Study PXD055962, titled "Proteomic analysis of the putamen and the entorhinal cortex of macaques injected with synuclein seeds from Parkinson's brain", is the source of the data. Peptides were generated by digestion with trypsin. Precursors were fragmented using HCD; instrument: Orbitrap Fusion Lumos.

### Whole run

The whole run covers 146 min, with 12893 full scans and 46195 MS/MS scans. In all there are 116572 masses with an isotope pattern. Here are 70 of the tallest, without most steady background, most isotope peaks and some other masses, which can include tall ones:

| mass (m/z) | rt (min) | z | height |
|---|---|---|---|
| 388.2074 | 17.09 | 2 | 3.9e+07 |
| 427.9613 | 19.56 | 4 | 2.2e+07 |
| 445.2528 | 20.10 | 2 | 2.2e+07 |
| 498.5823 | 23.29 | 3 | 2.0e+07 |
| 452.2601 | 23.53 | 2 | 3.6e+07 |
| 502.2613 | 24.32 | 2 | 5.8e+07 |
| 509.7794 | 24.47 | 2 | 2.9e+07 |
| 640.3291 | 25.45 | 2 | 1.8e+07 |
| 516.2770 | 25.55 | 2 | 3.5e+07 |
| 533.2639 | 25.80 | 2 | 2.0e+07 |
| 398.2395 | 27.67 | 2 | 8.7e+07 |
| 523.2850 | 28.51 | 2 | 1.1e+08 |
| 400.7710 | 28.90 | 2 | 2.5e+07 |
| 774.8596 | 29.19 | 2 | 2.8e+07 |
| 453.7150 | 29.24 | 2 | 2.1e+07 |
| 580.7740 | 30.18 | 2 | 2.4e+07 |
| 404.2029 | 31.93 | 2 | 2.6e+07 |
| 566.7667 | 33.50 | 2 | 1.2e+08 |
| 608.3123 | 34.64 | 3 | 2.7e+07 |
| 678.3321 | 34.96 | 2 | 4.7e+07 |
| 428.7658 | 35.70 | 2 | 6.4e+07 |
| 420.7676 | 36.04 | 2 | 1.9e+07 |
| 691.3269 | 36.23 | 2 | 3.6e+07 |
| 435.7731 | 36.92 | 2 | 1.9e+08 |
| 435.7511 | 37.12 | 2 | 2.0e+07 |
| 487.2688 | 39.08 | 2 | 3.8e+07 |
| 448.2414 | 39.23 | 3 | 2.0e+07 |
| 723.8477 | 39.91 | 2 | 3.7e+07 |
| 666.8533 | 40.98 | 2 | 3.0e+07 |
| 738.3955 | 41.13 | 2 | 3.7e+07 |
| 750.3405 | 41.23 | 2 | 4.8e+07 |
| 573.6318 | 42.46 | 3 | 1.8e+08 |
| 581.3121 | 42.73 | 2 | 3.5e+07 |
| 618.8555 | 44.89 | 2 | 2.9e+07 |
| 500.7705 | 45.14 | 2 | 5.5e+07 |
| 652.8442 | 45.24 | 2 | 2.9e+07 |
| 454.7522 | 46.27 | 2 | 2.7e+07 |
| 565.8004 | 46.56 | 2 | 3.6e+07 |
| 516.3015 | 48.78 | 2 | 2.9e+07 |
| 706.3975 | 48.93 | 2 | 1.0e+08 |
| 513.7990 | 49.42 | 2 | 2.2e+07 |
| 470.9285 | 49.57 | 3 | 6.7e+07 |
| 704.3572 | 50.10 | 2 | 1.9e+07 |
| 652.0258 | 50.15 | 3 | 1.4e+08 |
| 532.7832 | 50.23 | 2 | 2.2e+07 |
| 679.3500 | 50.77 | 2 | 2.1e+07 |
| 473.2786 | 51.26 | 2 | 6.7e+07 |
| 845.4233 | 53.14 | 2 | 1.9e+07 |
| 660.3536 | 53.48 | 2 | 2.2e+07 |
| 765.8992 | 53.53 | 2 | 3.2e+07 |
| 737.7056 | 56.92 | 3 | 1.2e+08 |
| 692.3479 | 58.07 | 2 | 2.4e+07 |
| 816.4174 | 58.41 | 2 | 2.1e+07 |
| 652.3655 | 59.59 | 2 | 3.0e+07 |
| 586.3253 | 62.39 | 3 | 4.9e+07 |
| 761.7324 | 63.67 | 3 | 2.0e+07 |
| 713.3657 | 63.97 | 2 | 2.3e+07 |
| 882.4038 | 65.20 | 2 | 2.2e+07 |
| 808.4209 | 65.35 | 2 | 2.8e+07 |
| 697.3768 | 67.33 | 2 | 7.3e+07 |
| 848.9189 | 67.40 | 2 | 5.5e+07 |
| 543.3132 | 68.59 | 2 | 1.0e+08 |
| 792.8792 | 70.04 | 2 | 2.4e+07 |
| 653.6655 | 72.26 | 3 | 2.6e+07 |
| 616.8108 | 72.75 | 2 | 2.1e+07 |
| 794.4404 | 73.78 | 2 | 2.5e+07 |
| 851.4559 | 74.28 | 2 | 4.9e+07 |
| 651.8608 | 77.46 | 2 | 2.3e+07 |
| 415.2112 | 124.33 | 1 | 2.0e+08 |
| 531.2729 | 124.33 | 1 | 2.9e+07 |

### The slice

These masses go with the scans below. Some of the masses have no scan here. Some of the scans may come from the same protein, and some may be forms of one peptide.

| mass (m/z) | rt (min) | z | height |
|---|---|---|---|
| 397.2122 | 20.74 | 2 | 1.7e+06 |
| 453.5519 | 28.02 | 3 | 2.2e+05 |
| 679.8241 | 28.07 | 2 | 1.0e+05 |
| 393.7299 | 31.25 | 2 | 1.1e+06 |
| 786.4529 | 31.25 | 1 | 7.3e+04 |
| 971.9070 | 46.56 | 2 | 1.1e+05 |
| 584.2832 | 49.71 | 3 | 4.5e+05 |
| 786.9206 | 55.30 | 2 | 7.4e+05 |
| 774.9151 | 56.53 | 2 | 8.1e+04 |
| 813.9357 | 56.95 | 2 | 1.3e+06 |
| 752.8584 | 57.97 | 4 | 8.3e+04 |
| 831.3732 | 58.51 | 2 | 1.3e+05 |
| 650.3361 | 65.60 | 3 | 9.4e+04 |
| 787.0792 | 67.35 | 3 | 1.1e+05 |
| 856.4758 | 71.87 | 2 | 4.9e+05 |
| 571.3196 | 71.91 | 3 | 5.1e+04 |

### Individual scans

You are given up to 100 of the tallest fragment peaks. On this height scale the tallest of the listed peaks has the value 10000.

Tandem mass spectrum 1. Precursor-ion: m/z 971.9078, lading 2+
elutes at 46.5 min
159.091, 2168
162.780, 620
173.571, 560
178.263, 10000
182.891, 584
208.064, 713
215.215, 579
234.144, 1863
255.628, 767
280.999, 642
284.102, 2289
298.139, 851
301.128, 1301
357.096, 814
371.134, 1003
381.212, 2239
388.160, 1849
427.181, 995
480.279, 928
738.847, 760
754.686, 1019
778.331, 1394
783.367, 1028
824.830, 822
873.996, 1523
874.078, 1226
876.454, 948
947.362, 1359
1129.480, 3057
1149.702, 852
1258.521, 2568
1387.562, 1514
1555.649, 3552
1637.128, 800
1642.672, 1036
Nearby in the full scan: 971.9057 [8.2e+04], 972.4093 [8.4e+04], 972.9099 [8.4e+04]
Best match: WNSPAEEGSSDC(cam)E(me)VFSK
P(correct): 85%
Runners-up: another sequence or form (15%)
Assigned peaks: imm W = 159.09; y2 = 234.14; b2-NH3 = 284.10; internal PAE = 298.14; b2 = 301.13; b3-NH3 = 371.13; y3 = 381.21; b3 = 388.16; internal PAEE = 427.18; y4 = 480.28; y14(2+) = 778.33; y6 = 783.37; y10 = 1129.48; y11 = 1258.52; y12 = 1387.56; y14 = 1555.65; y15 = 1642.67

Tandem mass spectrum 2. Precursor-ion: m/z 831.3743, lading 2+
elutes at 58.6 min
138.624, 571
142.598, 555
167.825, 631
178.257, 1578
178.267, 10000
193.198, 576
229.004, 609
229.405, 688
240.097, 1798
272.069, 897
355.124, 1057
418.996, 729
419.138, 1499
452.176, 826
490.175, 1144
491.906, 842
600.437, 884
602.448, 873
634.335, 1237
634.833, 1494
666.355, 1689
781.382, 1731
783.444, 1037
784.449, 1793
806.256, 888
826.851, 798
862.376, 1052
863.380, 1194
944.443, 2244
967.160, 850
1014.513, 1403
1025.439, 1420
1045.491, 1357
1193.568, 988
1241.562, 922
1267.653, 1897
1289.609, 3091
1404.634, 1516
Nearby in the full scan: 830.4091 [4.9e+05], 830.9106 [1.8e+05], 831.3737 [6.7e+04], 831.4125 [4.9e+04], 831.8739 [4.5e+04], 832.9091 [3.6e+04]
Best match: EQDPFTYDYQSLR
P(correct): 99%
Assigned peaks: b2-H2O = 240.10; b3-H2O = 355.12; b4-H2O = 452.18; y5 = 666.36; y6 = 781.38; y7 = 944.44; y8 = 1045.49; y10 = 1289.61; y11 = 1404.63

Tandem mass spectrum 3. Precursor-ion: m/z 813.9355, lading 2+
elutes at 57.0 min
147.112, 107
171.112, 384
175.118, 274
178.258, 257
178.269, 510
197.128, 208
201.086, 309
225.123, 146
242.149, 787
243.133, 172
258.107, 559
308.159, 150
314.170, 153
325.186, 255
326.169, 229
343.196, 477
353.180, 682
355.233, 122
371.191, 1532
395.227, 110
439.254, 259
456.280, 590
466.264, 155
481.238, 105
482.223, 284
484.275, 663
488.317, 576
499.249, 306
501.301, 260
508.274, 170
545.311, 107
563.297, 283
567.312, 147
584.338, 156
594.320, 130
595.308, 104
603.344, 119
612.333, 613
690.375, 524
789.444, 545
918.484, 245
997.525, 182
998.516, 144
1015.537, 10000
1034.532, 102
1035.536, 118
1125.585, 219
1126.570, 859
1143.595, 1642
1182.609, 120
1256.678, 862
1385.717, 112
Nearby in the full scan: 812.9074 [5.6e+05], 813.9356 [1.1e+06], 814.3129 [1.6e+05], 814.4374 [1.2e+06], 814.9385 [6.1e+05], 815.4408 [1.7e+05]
Best match: LGAELQPEVSDTVLR
P(correct): 99%
Assigned peaks: b2 = 171.11; y1 = 175.12; internal AE = 201.09; internal EL-H2O = 225.12; b3 = 242.15; internal EL = 243.13; internal GAE = 258.11; internal PEV-H2O = 308.16; internal AEL = 314.17; internal PEV = 326.17; a4 = 343.20; b4-H2O = 353.18; b4 = 371.19; y7(2+) = 395.23; a5 = 456.28; b5-H2O = 466.26; b5 = 484.28; y4 = 488.32; y9(2+) = 508.27; y10-H2O(2+) = 563.30; a6 = 584.34; b6-H2O = 594.32; b6-NH3 = 595.31; y5 = 603.34; b6 = 612.33; y6 = 690.38; y7 = 789.44; y8 = 918.48; y9-H2O = 997.53; y9-NH3 = 998.52; y9 = 1015.54; y10-H2O = 1125.59; y10-NH3 = 1126.57; y10 = 1143.60; y11 = 1256.68; y12 = 1385.72

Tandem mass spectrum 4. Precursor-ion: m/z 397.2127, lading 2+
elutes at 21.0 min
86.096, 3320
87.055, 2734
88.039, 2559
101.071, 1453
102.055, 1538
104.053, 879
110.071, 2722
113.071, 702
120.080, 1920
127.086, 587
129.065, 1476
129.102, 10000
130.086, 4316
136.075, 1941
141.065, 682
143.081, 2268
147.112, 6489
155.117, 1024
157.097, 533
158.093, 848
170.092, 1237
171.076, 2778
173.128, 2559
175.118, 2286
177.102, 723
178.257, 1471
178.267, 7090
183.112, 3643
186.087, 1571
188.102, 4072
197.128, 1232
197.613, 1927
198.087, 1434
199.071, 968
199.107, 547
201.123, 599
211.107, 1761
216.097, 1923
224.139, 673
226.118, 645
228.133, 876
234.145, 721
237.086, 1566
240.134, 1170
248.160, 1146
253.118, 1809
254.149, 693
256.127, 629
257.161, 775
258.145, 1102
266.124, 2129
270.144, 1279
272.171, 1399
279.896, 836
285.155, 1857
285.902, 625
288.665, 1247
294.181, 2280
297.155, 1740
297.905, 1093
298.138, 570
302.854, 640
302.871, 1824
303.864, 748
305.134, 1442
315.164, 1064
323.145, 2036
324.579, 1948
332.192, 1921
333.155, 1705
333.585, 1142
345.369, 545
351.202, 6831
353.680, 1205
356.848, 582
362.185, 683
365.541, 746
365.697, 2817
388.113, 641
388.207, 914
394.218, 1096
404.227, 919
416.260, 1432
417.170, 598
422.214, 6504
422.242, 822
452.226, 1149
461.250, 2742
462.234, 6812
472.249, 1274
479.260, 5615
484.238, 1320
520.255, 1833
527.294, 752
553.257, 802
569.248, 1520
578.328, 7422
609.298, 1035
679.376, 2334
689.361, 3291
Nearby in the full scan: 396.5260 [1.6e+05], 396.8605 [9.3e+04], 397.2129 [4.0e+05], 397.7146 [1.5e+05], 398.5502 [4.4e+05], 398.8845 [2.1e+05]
Best match: NTVQGFK
P(correct): 99%
Assigned peaks: a1 = 87.06; imm Q = 101.07; imm F = 120.08; y1-H2O = 129.10; y1-NH3 = 130.09; y1 = 147.11; a2 = 188.10; b2-H2O = 198.09; b2-NH3 = 199.07; b2 = 216.10; y4(2+) = 240.13; internal VQG = 285.16; y2 = 294.18; b3-H2O = 297.16; b3-NH3 = 298.14; b3 = 315.16; internal QGF = 333.16; y3 = 351.20; parent-H2O(2+) = 388.21; y4-H2O = 461.25; y4-NH3 = 462.23; y4 = 479.26; y5 = 578.33; y6 = 679.38

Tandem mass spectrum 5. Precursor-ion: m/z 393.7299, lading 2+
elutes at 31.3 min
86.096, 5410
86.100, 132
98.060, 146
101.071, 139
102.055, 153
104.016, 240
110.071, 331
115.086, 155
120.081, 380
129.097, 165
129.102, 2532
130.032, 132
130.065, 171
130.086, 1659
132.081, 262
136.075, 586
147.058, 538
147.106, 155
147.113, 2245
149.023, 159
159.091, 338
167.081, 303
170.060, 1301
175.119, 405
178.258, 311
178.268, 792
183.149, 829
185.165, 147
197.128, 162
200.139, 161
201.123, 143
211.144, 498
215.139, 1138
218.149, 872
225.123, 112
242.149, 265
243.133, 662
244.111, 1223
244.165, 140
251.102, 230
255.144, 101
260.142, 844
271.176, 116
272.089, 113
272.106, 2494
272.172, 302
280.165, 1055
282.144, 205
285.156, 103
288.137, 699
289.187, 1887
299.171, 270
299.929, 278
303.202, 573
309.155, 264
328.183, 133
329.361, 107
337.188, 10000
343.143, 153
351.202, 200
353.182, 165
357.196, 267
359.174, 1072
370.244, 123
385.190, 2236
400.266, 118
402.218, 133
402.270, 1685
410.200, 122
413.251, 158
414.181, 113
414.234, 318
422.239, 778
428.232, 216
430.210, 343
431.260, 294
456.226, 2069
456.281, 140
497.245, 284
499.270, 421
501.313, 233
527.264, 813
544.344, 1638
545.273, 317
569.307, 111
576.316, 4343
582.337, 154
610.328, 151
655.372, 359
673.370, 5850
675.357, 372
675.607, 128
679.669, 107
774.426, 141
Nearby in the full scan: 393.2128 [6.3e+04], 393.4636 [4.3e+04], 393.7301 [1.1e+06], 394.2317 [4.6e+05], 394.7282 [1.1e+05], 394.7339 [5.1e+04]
Best match: LPC(pam)IAAK
P(correct): 90%
Assigned peaks: imm L/I = 86.10; y1-H2O = 129.10; y1-NH3 = 130.09; y1 = 147.11; a2 = 183.15; y2-H2O = 200.14; y2-NH3 = 201.12; b2 = 211.14; y2 = 218.15; internal PC(pam)-CO = 244.11; internal C(pam)I-CO = 260.14; y3-H2O = 271.18; internal PC(pam) = 272.11; internal C(pam)I = 288.14; y3 = 289.19; y6(2+) = 337.19; a3 = 357.20; internal C(pam)IA = 359.17; b3 = 385.19; y4 = 402.27; internal C(pam)IAA = 430.21; internal PC(pam)IA = 456.23; internal PC(pam)IAA = 527.26; b5 = 569.31; y5 = 576.32; y6 = 673.37

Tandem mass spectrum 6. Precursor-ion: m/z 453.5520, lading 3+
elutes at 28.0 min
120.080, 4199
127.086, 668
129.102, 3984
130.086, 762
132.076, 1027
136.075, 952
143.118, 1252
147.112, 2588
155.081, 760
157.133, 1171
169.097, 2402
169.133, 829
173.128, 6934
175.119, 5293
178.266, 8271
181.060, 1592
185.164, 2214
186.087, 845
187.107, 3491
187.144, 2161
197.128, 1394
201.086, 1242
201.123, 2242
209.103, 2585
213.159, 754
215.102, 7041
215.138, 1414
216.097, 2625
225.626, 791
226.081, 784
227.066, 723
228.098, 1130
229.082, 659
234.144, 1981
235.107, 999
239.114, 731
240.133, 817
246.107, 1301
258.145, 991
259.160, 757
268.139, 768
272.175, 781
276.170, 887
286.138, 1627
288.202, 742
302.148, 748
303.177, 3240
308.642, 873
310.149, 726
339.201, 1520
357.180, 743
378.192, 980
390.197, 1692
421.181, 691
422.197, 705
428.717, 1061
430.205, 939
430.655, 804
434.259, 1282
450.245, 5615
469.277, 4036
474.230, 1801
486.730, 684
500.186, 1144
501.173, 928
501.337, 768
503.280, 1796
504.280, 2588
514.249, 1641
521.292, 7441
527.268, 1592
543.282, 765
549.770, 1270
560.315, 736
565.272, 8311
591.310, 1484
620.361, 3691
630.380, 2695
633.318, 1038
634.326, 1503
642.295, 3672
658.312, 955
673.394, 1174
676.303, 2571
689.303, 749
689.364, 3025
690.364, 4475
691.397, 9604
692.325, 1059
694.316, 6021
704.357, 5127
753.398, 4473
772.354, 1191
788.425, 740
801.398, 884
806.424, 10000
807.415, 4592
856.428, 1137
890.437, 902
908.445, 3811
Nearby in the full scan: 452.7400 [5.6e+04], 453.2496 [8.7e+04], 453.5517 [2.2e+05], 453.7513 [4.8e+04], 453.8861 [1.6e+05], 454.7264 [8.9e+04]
Best match: NQAHTLEDFQR
P(correct): 99%
Assigned peaks: imm F = 120.08; y1 = 175.12; y3(2+) = 225.63; b2-NH3 = 226.08; y2 = 303.18; internal AHT = 310.15; y3 = 450.25; y8-H2O(2+) = 514.25; y9-H2O(2+) = 549.77; y4 = 565.27; y5-H2O = 676.30; y5 = 694.32; y7-H2O = 890.44; y7 = 908.45

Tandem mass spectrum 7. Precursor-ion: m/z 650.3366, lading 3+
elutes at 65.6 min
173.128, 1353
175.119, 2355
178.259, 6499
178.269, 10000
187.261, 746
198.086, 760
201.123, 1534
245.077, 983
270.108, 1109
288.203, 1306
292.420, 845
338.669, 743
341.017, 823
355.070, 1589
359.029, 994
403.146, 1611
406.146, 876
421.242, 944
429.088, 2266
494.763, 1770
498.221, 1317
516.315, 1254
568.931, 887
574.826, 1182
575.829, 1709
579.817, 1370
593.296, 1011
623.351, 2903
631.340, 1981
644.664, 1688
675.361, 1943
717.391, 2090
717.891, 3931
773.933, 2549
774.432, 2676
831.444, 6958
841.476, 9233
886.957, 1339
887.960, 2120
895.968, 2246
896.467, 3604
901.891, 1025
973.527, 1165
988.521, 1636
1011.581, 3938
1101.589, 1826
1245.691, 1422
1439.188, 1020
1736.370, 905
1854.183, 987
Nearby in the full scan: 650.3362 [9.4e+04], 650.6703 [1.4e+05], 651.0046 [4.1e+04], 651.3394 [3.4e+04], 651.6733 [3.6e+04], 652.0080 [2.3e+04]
Best match: GTEDITSPHGIPLDLLDR
P(correct): 99%
Assigned peaks: y1 = 175.12; internal ED = 245.08; b3-H2O = 270.11; b4 = 403.15; y7(2+) = 421.24; b10(2+) = 498.22; y4 = 516.32; y10(2+) = 574.83; y11(2+) = 623.35; y5 = 631.34; parent-NH3(3+) = 644.66; y13(2+) = 717.39; y14(2+) = 773.93; y14(2+) isotope = 774.43; y15(2+) = 831.44; y7 = 841.48; y16-H2O(2+) = 886.96; y16(2+) = 895.97; y16(2+) isotope = 896.47; y9 = 1011.58; y11 = 1245.69

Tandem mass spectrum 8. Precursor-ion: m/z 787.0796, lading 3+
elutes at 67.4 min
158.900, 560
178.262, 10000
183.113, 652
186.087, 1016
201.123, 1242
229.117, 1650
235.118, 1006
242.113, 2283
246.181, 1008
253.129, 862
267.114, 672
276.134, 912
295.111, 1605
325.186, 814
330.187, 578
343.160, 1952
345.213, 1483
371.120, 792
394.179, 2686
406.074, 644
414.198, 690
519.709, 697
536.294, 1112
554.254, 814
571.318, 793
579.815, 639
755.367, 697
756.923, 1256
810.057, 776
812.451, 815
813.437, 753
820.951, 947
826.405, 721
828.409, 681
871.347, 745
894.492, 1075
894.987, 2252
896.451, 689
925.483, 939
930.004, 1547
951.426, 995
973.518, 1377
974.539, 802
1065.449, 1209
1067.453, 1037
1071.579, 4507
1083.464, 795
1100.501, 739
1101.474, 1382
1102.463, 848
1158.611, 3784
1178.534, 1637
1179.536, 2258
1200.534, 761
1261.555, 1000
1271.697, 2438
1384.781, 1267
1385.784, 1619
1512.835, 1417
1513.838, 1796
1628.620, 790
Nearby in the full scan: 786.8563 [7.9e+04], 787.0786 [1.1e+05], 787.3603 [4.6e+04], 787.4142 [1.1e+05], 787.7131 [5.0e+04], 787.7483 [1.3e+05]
Best match: LDNASAFQGAIISPHYDSLLVK
P(correct): 99%
Assigned peaks: a2 = 201.12; b2 = 229.12; y2 = 246.18; b3 = 343.16; b4 = 414.20; y9(2+) = 536.29; b6-H2O = 554.25; y10(2+) = 579.82; y14(2+) = 756.92; y15(2+) = 820.95; y16(2+) = 894.49; y16(2+) isotope = 894.99; y17(2+) = 930.00; y18(2+) = 973.52; y9 = 1071.58; y10 = 1158.61; y11 = 1271.70; y12 = 1384.78; y12 isotope = 1385.78; y14 = 1512.84; y14 isotope = 1513.84

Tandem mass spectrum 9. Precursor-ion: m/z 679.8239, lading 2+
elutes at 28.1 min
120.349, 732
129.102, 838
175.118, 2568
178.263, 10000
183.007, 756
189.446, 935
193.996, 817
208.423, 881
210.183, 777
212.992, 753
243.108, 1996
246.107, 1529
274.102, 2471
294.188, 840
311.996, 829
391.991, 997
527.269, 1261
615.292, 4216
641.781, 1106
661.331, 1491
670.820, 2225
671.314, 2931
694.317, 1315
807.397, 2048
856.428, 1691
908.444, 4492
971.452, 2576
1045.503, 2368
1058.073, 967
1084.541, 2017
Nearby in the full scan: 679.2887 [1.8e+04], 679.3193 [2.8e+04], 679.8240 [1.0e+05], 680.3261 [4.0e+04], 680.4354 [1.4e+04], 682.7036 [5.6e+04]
Same neutral mass as scan 6, at another charge and at about the same time. The peaks in common include scan 6's y1, y5 and y7.
Best match: NQAHTLEDFQR
P(correct): 99%
Assigned peaks: y1 = 175.12; b2 = 243.11; parent-H2O(2+) = 670.82; parent-NH3(2+) = 671.31; y5 = 694.32; y6 = 807.40; y7 = 908.44; y8 = 1045.50

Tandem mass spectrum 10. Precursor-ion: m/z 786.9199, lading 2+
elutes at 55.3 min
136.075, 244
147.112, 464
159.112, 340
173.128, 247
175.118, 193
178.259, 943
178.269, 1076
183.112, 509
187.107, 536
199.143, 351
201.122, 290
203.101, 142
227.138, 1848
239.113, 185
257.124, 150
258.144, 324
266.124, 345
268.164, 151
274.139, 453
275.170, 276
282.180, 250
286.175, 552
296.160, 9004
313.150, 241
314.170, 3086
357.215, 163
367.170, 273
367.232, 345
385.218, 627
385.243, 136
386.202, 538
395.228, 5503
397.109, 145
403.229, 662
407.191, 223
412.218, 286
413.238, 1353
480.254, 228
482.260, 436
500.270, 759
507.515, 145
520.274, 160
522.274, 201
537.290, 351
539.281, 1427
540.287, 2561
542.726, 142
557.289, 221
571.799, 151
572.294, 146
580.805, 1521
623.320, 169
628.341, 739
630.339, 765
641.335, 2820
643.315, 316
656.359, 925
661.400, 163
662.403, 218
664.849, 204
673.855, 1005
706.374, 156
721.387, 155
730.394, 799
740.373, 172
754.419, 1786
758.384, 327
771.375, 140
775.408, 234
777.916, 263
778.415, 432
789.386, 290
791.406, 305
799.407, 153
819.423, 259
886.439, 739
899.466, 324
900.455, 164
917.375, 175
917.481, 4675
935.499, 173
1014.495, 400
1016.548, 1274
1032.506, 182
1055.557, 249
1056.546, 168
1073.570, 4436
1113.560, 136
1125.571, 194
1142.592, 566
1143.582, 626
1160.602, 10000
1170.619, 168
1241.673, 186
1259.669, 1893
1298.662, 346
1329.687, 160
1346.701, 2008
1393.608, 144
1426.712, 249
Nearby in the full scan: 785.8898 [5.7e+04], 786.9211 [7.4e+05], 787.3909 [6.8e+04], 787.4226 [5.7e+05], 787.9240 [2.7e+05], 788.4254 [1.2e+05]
Best match: (ac)-ALSVSGVYLTHQQK
P(correct): 99%
Assigned peaks: imm Y = 136.08; y1 = 147.11; internal SV-CO = 159.11; internal LS-CO = 173.13; internal LS-H2O = 183.11; internal SV = 187.11; a2 = 199.14; internal LS = 201.12; b2 = 227.14; internal TH = 239.11; internal QQ = 257.12; y2-NH3 = 258.14; internal HQ = 266.12; internal SVS = 274.14; y2 = 275.17; a3 = 286.18; b3-H2O = 296.16; b3 = 314.17; internal THQ = 367.17; y3-H2O = 385.22; a4 = 385.24; y3-NH3 = 386.20; b4-H2O = 395.23; y3 = 403.23; internal SGVY = 407.19; b4 = 413.24; internal LTHQ = 480.25; b5-H2O = 482.26; b5 = 500.27; y4-H2O = 522.27; y9(2+) = 537.29; b6-H2O = 539.28; y4 = 540.29; b6 = 557.29; y10-H2O(2+) = 571.80; y10-NH3(2+) = 572.29; y10(2+) = 580.81; y5-H2O = 623.32; y11(2+) = 630.34; y5 = 641.34; b7 = 656.36; y12-H2O(2+) = 664.85; y12(2+) = 673.86; y13-H2O(2+) = 721.39; y13(2+) = 730.39; y6 = 754.42; parent-H2O(2+) = 777.92; parent-H2O(2+) isotope = 778.42; b8 = 819.42; y7-H2O = 899.47; y7-NH3 = 900.46; y7 = 917.48; y8 = 1016.55; y9-H2O = 1055.56; y9-NH3 = 1056.55; y9 = 1073.57; y10-H2O = 1142.59; y10-NH3 = 1143.58; y10 = 1160.60; b11 = 1170.62; y11 = 1259.67; b12 = 1298.66; y12-NH3 = 1329.69; y12 = 1346.70

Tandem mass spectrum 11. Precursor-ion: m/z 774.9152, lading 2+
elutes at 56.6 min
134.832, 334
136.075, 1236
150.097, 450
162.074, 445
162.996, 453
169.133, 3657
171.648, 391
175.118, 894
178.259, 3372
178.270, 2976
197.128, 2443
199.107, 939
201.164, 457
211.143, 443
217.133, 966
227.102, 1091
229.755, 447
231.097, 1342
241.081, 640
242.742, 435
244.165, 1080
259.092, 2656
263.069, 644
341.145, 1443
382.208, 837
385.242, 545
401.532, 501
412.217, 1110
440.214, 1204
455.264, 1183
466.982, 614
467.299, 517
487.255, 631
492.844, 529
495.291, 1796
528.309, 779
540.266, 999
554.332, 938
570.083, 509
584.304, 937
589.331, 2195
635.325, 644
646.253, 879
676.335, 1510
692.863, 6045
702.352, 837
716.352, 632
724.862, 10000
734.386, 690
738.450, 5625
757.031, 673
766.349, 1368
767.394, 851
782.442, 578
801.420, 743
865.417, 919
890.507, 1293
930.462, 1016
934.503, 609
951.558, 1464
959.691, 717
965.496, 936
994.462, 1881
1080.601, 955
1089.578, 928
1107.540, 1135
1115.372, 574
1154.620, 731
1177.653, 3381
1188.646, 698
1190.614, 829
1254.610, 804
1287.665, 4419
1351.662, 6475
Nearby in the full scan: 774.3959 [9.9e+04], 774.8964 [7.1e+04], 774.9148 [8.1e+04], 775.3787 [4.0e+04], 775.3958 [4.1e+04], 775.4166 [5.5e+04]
Best match: EELPENVPIGNIPK
P(correct): 99%
Assigned peaks: a2 = 231.10; b2-H2O = 241.08; y2 = 244.17; b2 = 259.09; internal PEN = 341.15; internal PIGN = 382.21; internal PENV = 440.21; internal PIGNI = 495.29; y5 = 528.31; y11(2+) = 589.33; y7 = 738.45; y9 = 951.56; y10 = 1080.60; y11 = 1177.65
Likely co-fragmented peptide: VPPFLEVTQQSM(ox)R, charge 2, m/z 774.40; its peaks: y1 = 175.12; b2 = 197.13; b5 = 554.33; y6 = 766.35; b7 = 782.44; y7 = 865.42; y8 = 994.46; y9 = 1107.54; y10 = 1254.61; y11 = 1351.66

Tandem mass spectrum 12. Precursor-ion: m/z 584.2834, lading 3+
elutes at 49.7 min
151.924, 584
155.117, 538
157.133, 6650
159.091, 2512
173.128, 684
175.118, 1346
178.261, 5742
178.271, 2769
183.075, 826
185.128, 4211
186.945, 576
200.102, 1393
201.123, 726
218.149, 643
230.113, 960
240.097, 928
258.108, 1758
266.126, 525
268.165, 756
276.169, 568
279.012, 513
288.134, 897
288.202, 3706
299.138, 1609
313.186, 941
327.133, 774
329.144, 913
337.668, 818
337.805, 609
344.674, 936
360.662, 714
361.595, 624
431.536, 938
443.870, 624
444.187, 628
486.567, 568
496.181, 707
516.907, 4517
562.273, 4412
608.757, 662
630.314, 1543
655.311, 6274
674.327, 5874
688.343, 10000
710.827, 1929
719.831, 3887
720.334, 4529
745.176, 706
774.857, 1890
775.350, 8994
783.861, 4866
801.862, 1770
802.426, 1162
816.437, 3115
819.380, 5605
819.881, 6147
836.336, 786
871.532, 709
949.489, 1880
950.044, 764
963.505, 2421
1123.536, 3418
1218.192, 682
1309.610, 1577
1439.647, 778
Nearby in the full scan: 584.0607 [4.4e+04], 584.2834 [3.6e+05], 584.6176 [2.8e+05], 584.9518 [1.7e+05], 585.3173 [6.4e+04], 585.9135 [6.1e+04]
Best match: LAQEWC(cam)FKPC(cam)E(me)IR
P(correct): 70%
Runners-up: LAQEWC(cam)FK(me)PC(cam)EIR (15%)
Same sequence; the site is what is uncertain.
Assigned peaks (best match): a2 = 157.13; imm W = 159.09; y1 = 175.12; b2 = 185.13; internal AQ = 200.10; internal QE-CO = 230.11; internal QE-H2O = 240.10; internal QE = 258.11; internal FK = 276.17; y2 = 288.20; b3 = 313.19; internal AQE = 329.14; y5(2+) = 344.67; internal QEW = 444.19; y8(2+) = 562.27; y9(2+) = 655.31; y5 = 688.34; y10-H2O(2+) = 710.83; y10(2+) = 719.83; y10(2+) isotope = 720.33; y11-H2O(2+) = 774.86; y11-NH3(2+) = 775.35; y11(2+) = 783.86; y6 = 816.44; y12(2+) = 819.38; y12(2+) isotope = 819.88; y7 = 963.51; y8 = 1123.54; y9 = 1309.61

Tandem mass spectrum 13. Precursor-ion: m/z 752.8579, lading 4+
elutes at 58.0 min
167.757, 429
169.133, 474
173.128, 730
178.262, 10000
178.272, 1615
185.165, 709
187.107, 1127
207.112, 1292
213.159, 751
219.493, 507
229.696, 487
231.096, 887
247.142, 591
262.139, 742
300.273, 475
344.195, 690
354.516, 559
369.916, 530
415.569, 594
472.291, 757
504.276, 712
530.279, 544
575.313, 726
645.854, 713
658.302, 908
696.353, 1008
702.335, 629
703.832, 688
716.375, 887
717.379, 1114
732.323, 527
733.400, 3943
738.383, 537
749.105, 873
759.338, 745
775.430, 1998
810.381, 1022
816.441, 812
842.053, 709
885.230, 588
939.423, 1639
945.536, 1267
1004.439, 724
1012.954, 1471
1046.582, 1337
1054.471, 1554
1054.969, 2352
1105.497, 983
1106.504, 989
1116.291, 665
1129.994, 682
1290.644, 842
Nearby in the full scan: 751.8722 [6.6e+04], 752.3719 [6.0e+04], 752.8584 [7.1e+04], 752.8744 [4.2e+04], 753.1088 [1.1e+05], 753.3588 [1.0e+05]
Best match: KFPVFNPATEEELC(pam)QVEEGDKADVDK
P(correct): 30%
Runners-up: another sequence or form (70%)
Assigned peaks: y2 = 262.14; internal FPV = 344.20; b4 = 472.29; y12-NH3(2+) = 658.30; b6-NH3 = 716.38; b6 = 733.40; y20(3+) = 759.34; y14(2+) = 810.38; y16(2+) = 939.42; y18(2+) = 1054.47; y18(2+) isotope = 1054.97; y10 = 1105.50; y10 isotope = 1106.50; y20-NH3(2+) = 1129.99

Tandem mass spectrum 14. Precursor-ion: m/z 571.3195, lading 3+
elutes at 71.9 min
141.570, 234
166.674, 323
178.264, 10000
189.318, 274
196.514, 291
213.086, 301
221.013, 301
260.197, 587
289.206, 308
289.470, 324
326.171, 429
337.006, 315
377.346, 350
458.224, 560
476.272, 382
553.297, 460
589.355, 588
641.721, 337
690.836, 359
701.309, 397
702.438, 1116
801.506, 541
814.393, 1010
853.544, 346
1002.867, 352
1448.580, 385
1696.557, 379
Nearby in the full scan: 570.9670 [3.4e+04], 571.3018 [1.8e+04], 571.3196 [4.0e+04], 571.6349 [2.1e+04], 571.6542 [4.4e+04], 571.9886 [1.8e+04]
Best match: (ac)-SSSGKPDLPVLLTDLK
P(correct): 90%
Assigned peaks: y2 = 260.20; internal PDL = 326.17; y4 = 476.27; b11-H2O(2+) = 553.30; y5 = 589.36; b7 = 701.31; y6 = 702.44; y7 = 801.51; b8 = 814.39

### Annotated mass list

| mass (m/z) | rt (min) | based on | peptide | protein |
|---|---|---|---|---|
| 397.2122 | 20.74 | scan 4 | NTVQGFK | HSPA4 |
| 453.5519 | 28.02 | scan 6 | NQAHTLEDFQR | HSD17B10 |
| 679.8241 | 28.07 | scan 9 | NQAHTLEDFQR | HSD17B10 |
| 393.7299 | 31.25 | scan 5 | LPC(pam)IAAK | Citrate synthase (A0A2I3LP12) |
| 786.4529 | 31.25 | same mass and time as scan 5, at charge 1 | LPC(pam)IAAK | Citrate synthase (A0A2I3LP12) |
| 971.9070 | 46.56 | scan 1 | WNSPAEEGSSDC(cam)E(me)VFSK | HSPA4 |
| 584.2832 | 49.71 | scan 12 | LAQEWC(cam)FKPC(cam)E(me)IR (site uncertain) | GDA |
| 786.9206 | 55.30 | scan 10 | (ac)-ALSVSGVYLTHQQK | NDUFB9 |
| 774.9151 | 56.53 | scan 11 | EELPENVPIGNIPK | PCDH9 |
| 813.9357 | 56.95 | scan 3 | LGAELQPEVSDTVLR | LETM1 |
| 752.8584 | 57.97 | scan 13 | KFPVFNPATEEELC(pam)QVEEGDKADVDK (only a guess) | ALDH1A1, if the peptide is right |
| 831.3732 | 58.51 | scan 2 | EQDPFTYDYQSLR | FXYD1 |
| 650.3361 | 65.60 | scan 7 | GTEDITSPHGIPLDLLDR | RUVBL1 |
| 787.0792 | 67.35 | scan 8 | LDNASAFQGAIISPHYDSLLVK | Pyruvate carboxylase (A0A8J8YQ21) |
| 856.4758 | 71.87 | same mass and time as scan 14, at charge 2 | (ac)-SSSGKPDLPVLLTDLK | ALDH1A1 |
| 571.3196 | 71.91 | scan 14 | (ac)-SSSGKPDLPVLLTDLK | ALDH1A1 |

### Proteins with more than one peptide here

- Scans 1 and 4: 2 peptides of Heat shock 70 kDa protein 4 (HSPA4, A0A2I3MR44, Papio anubis). These scans cover residues 62-68 and 406-422 of its 840 residues.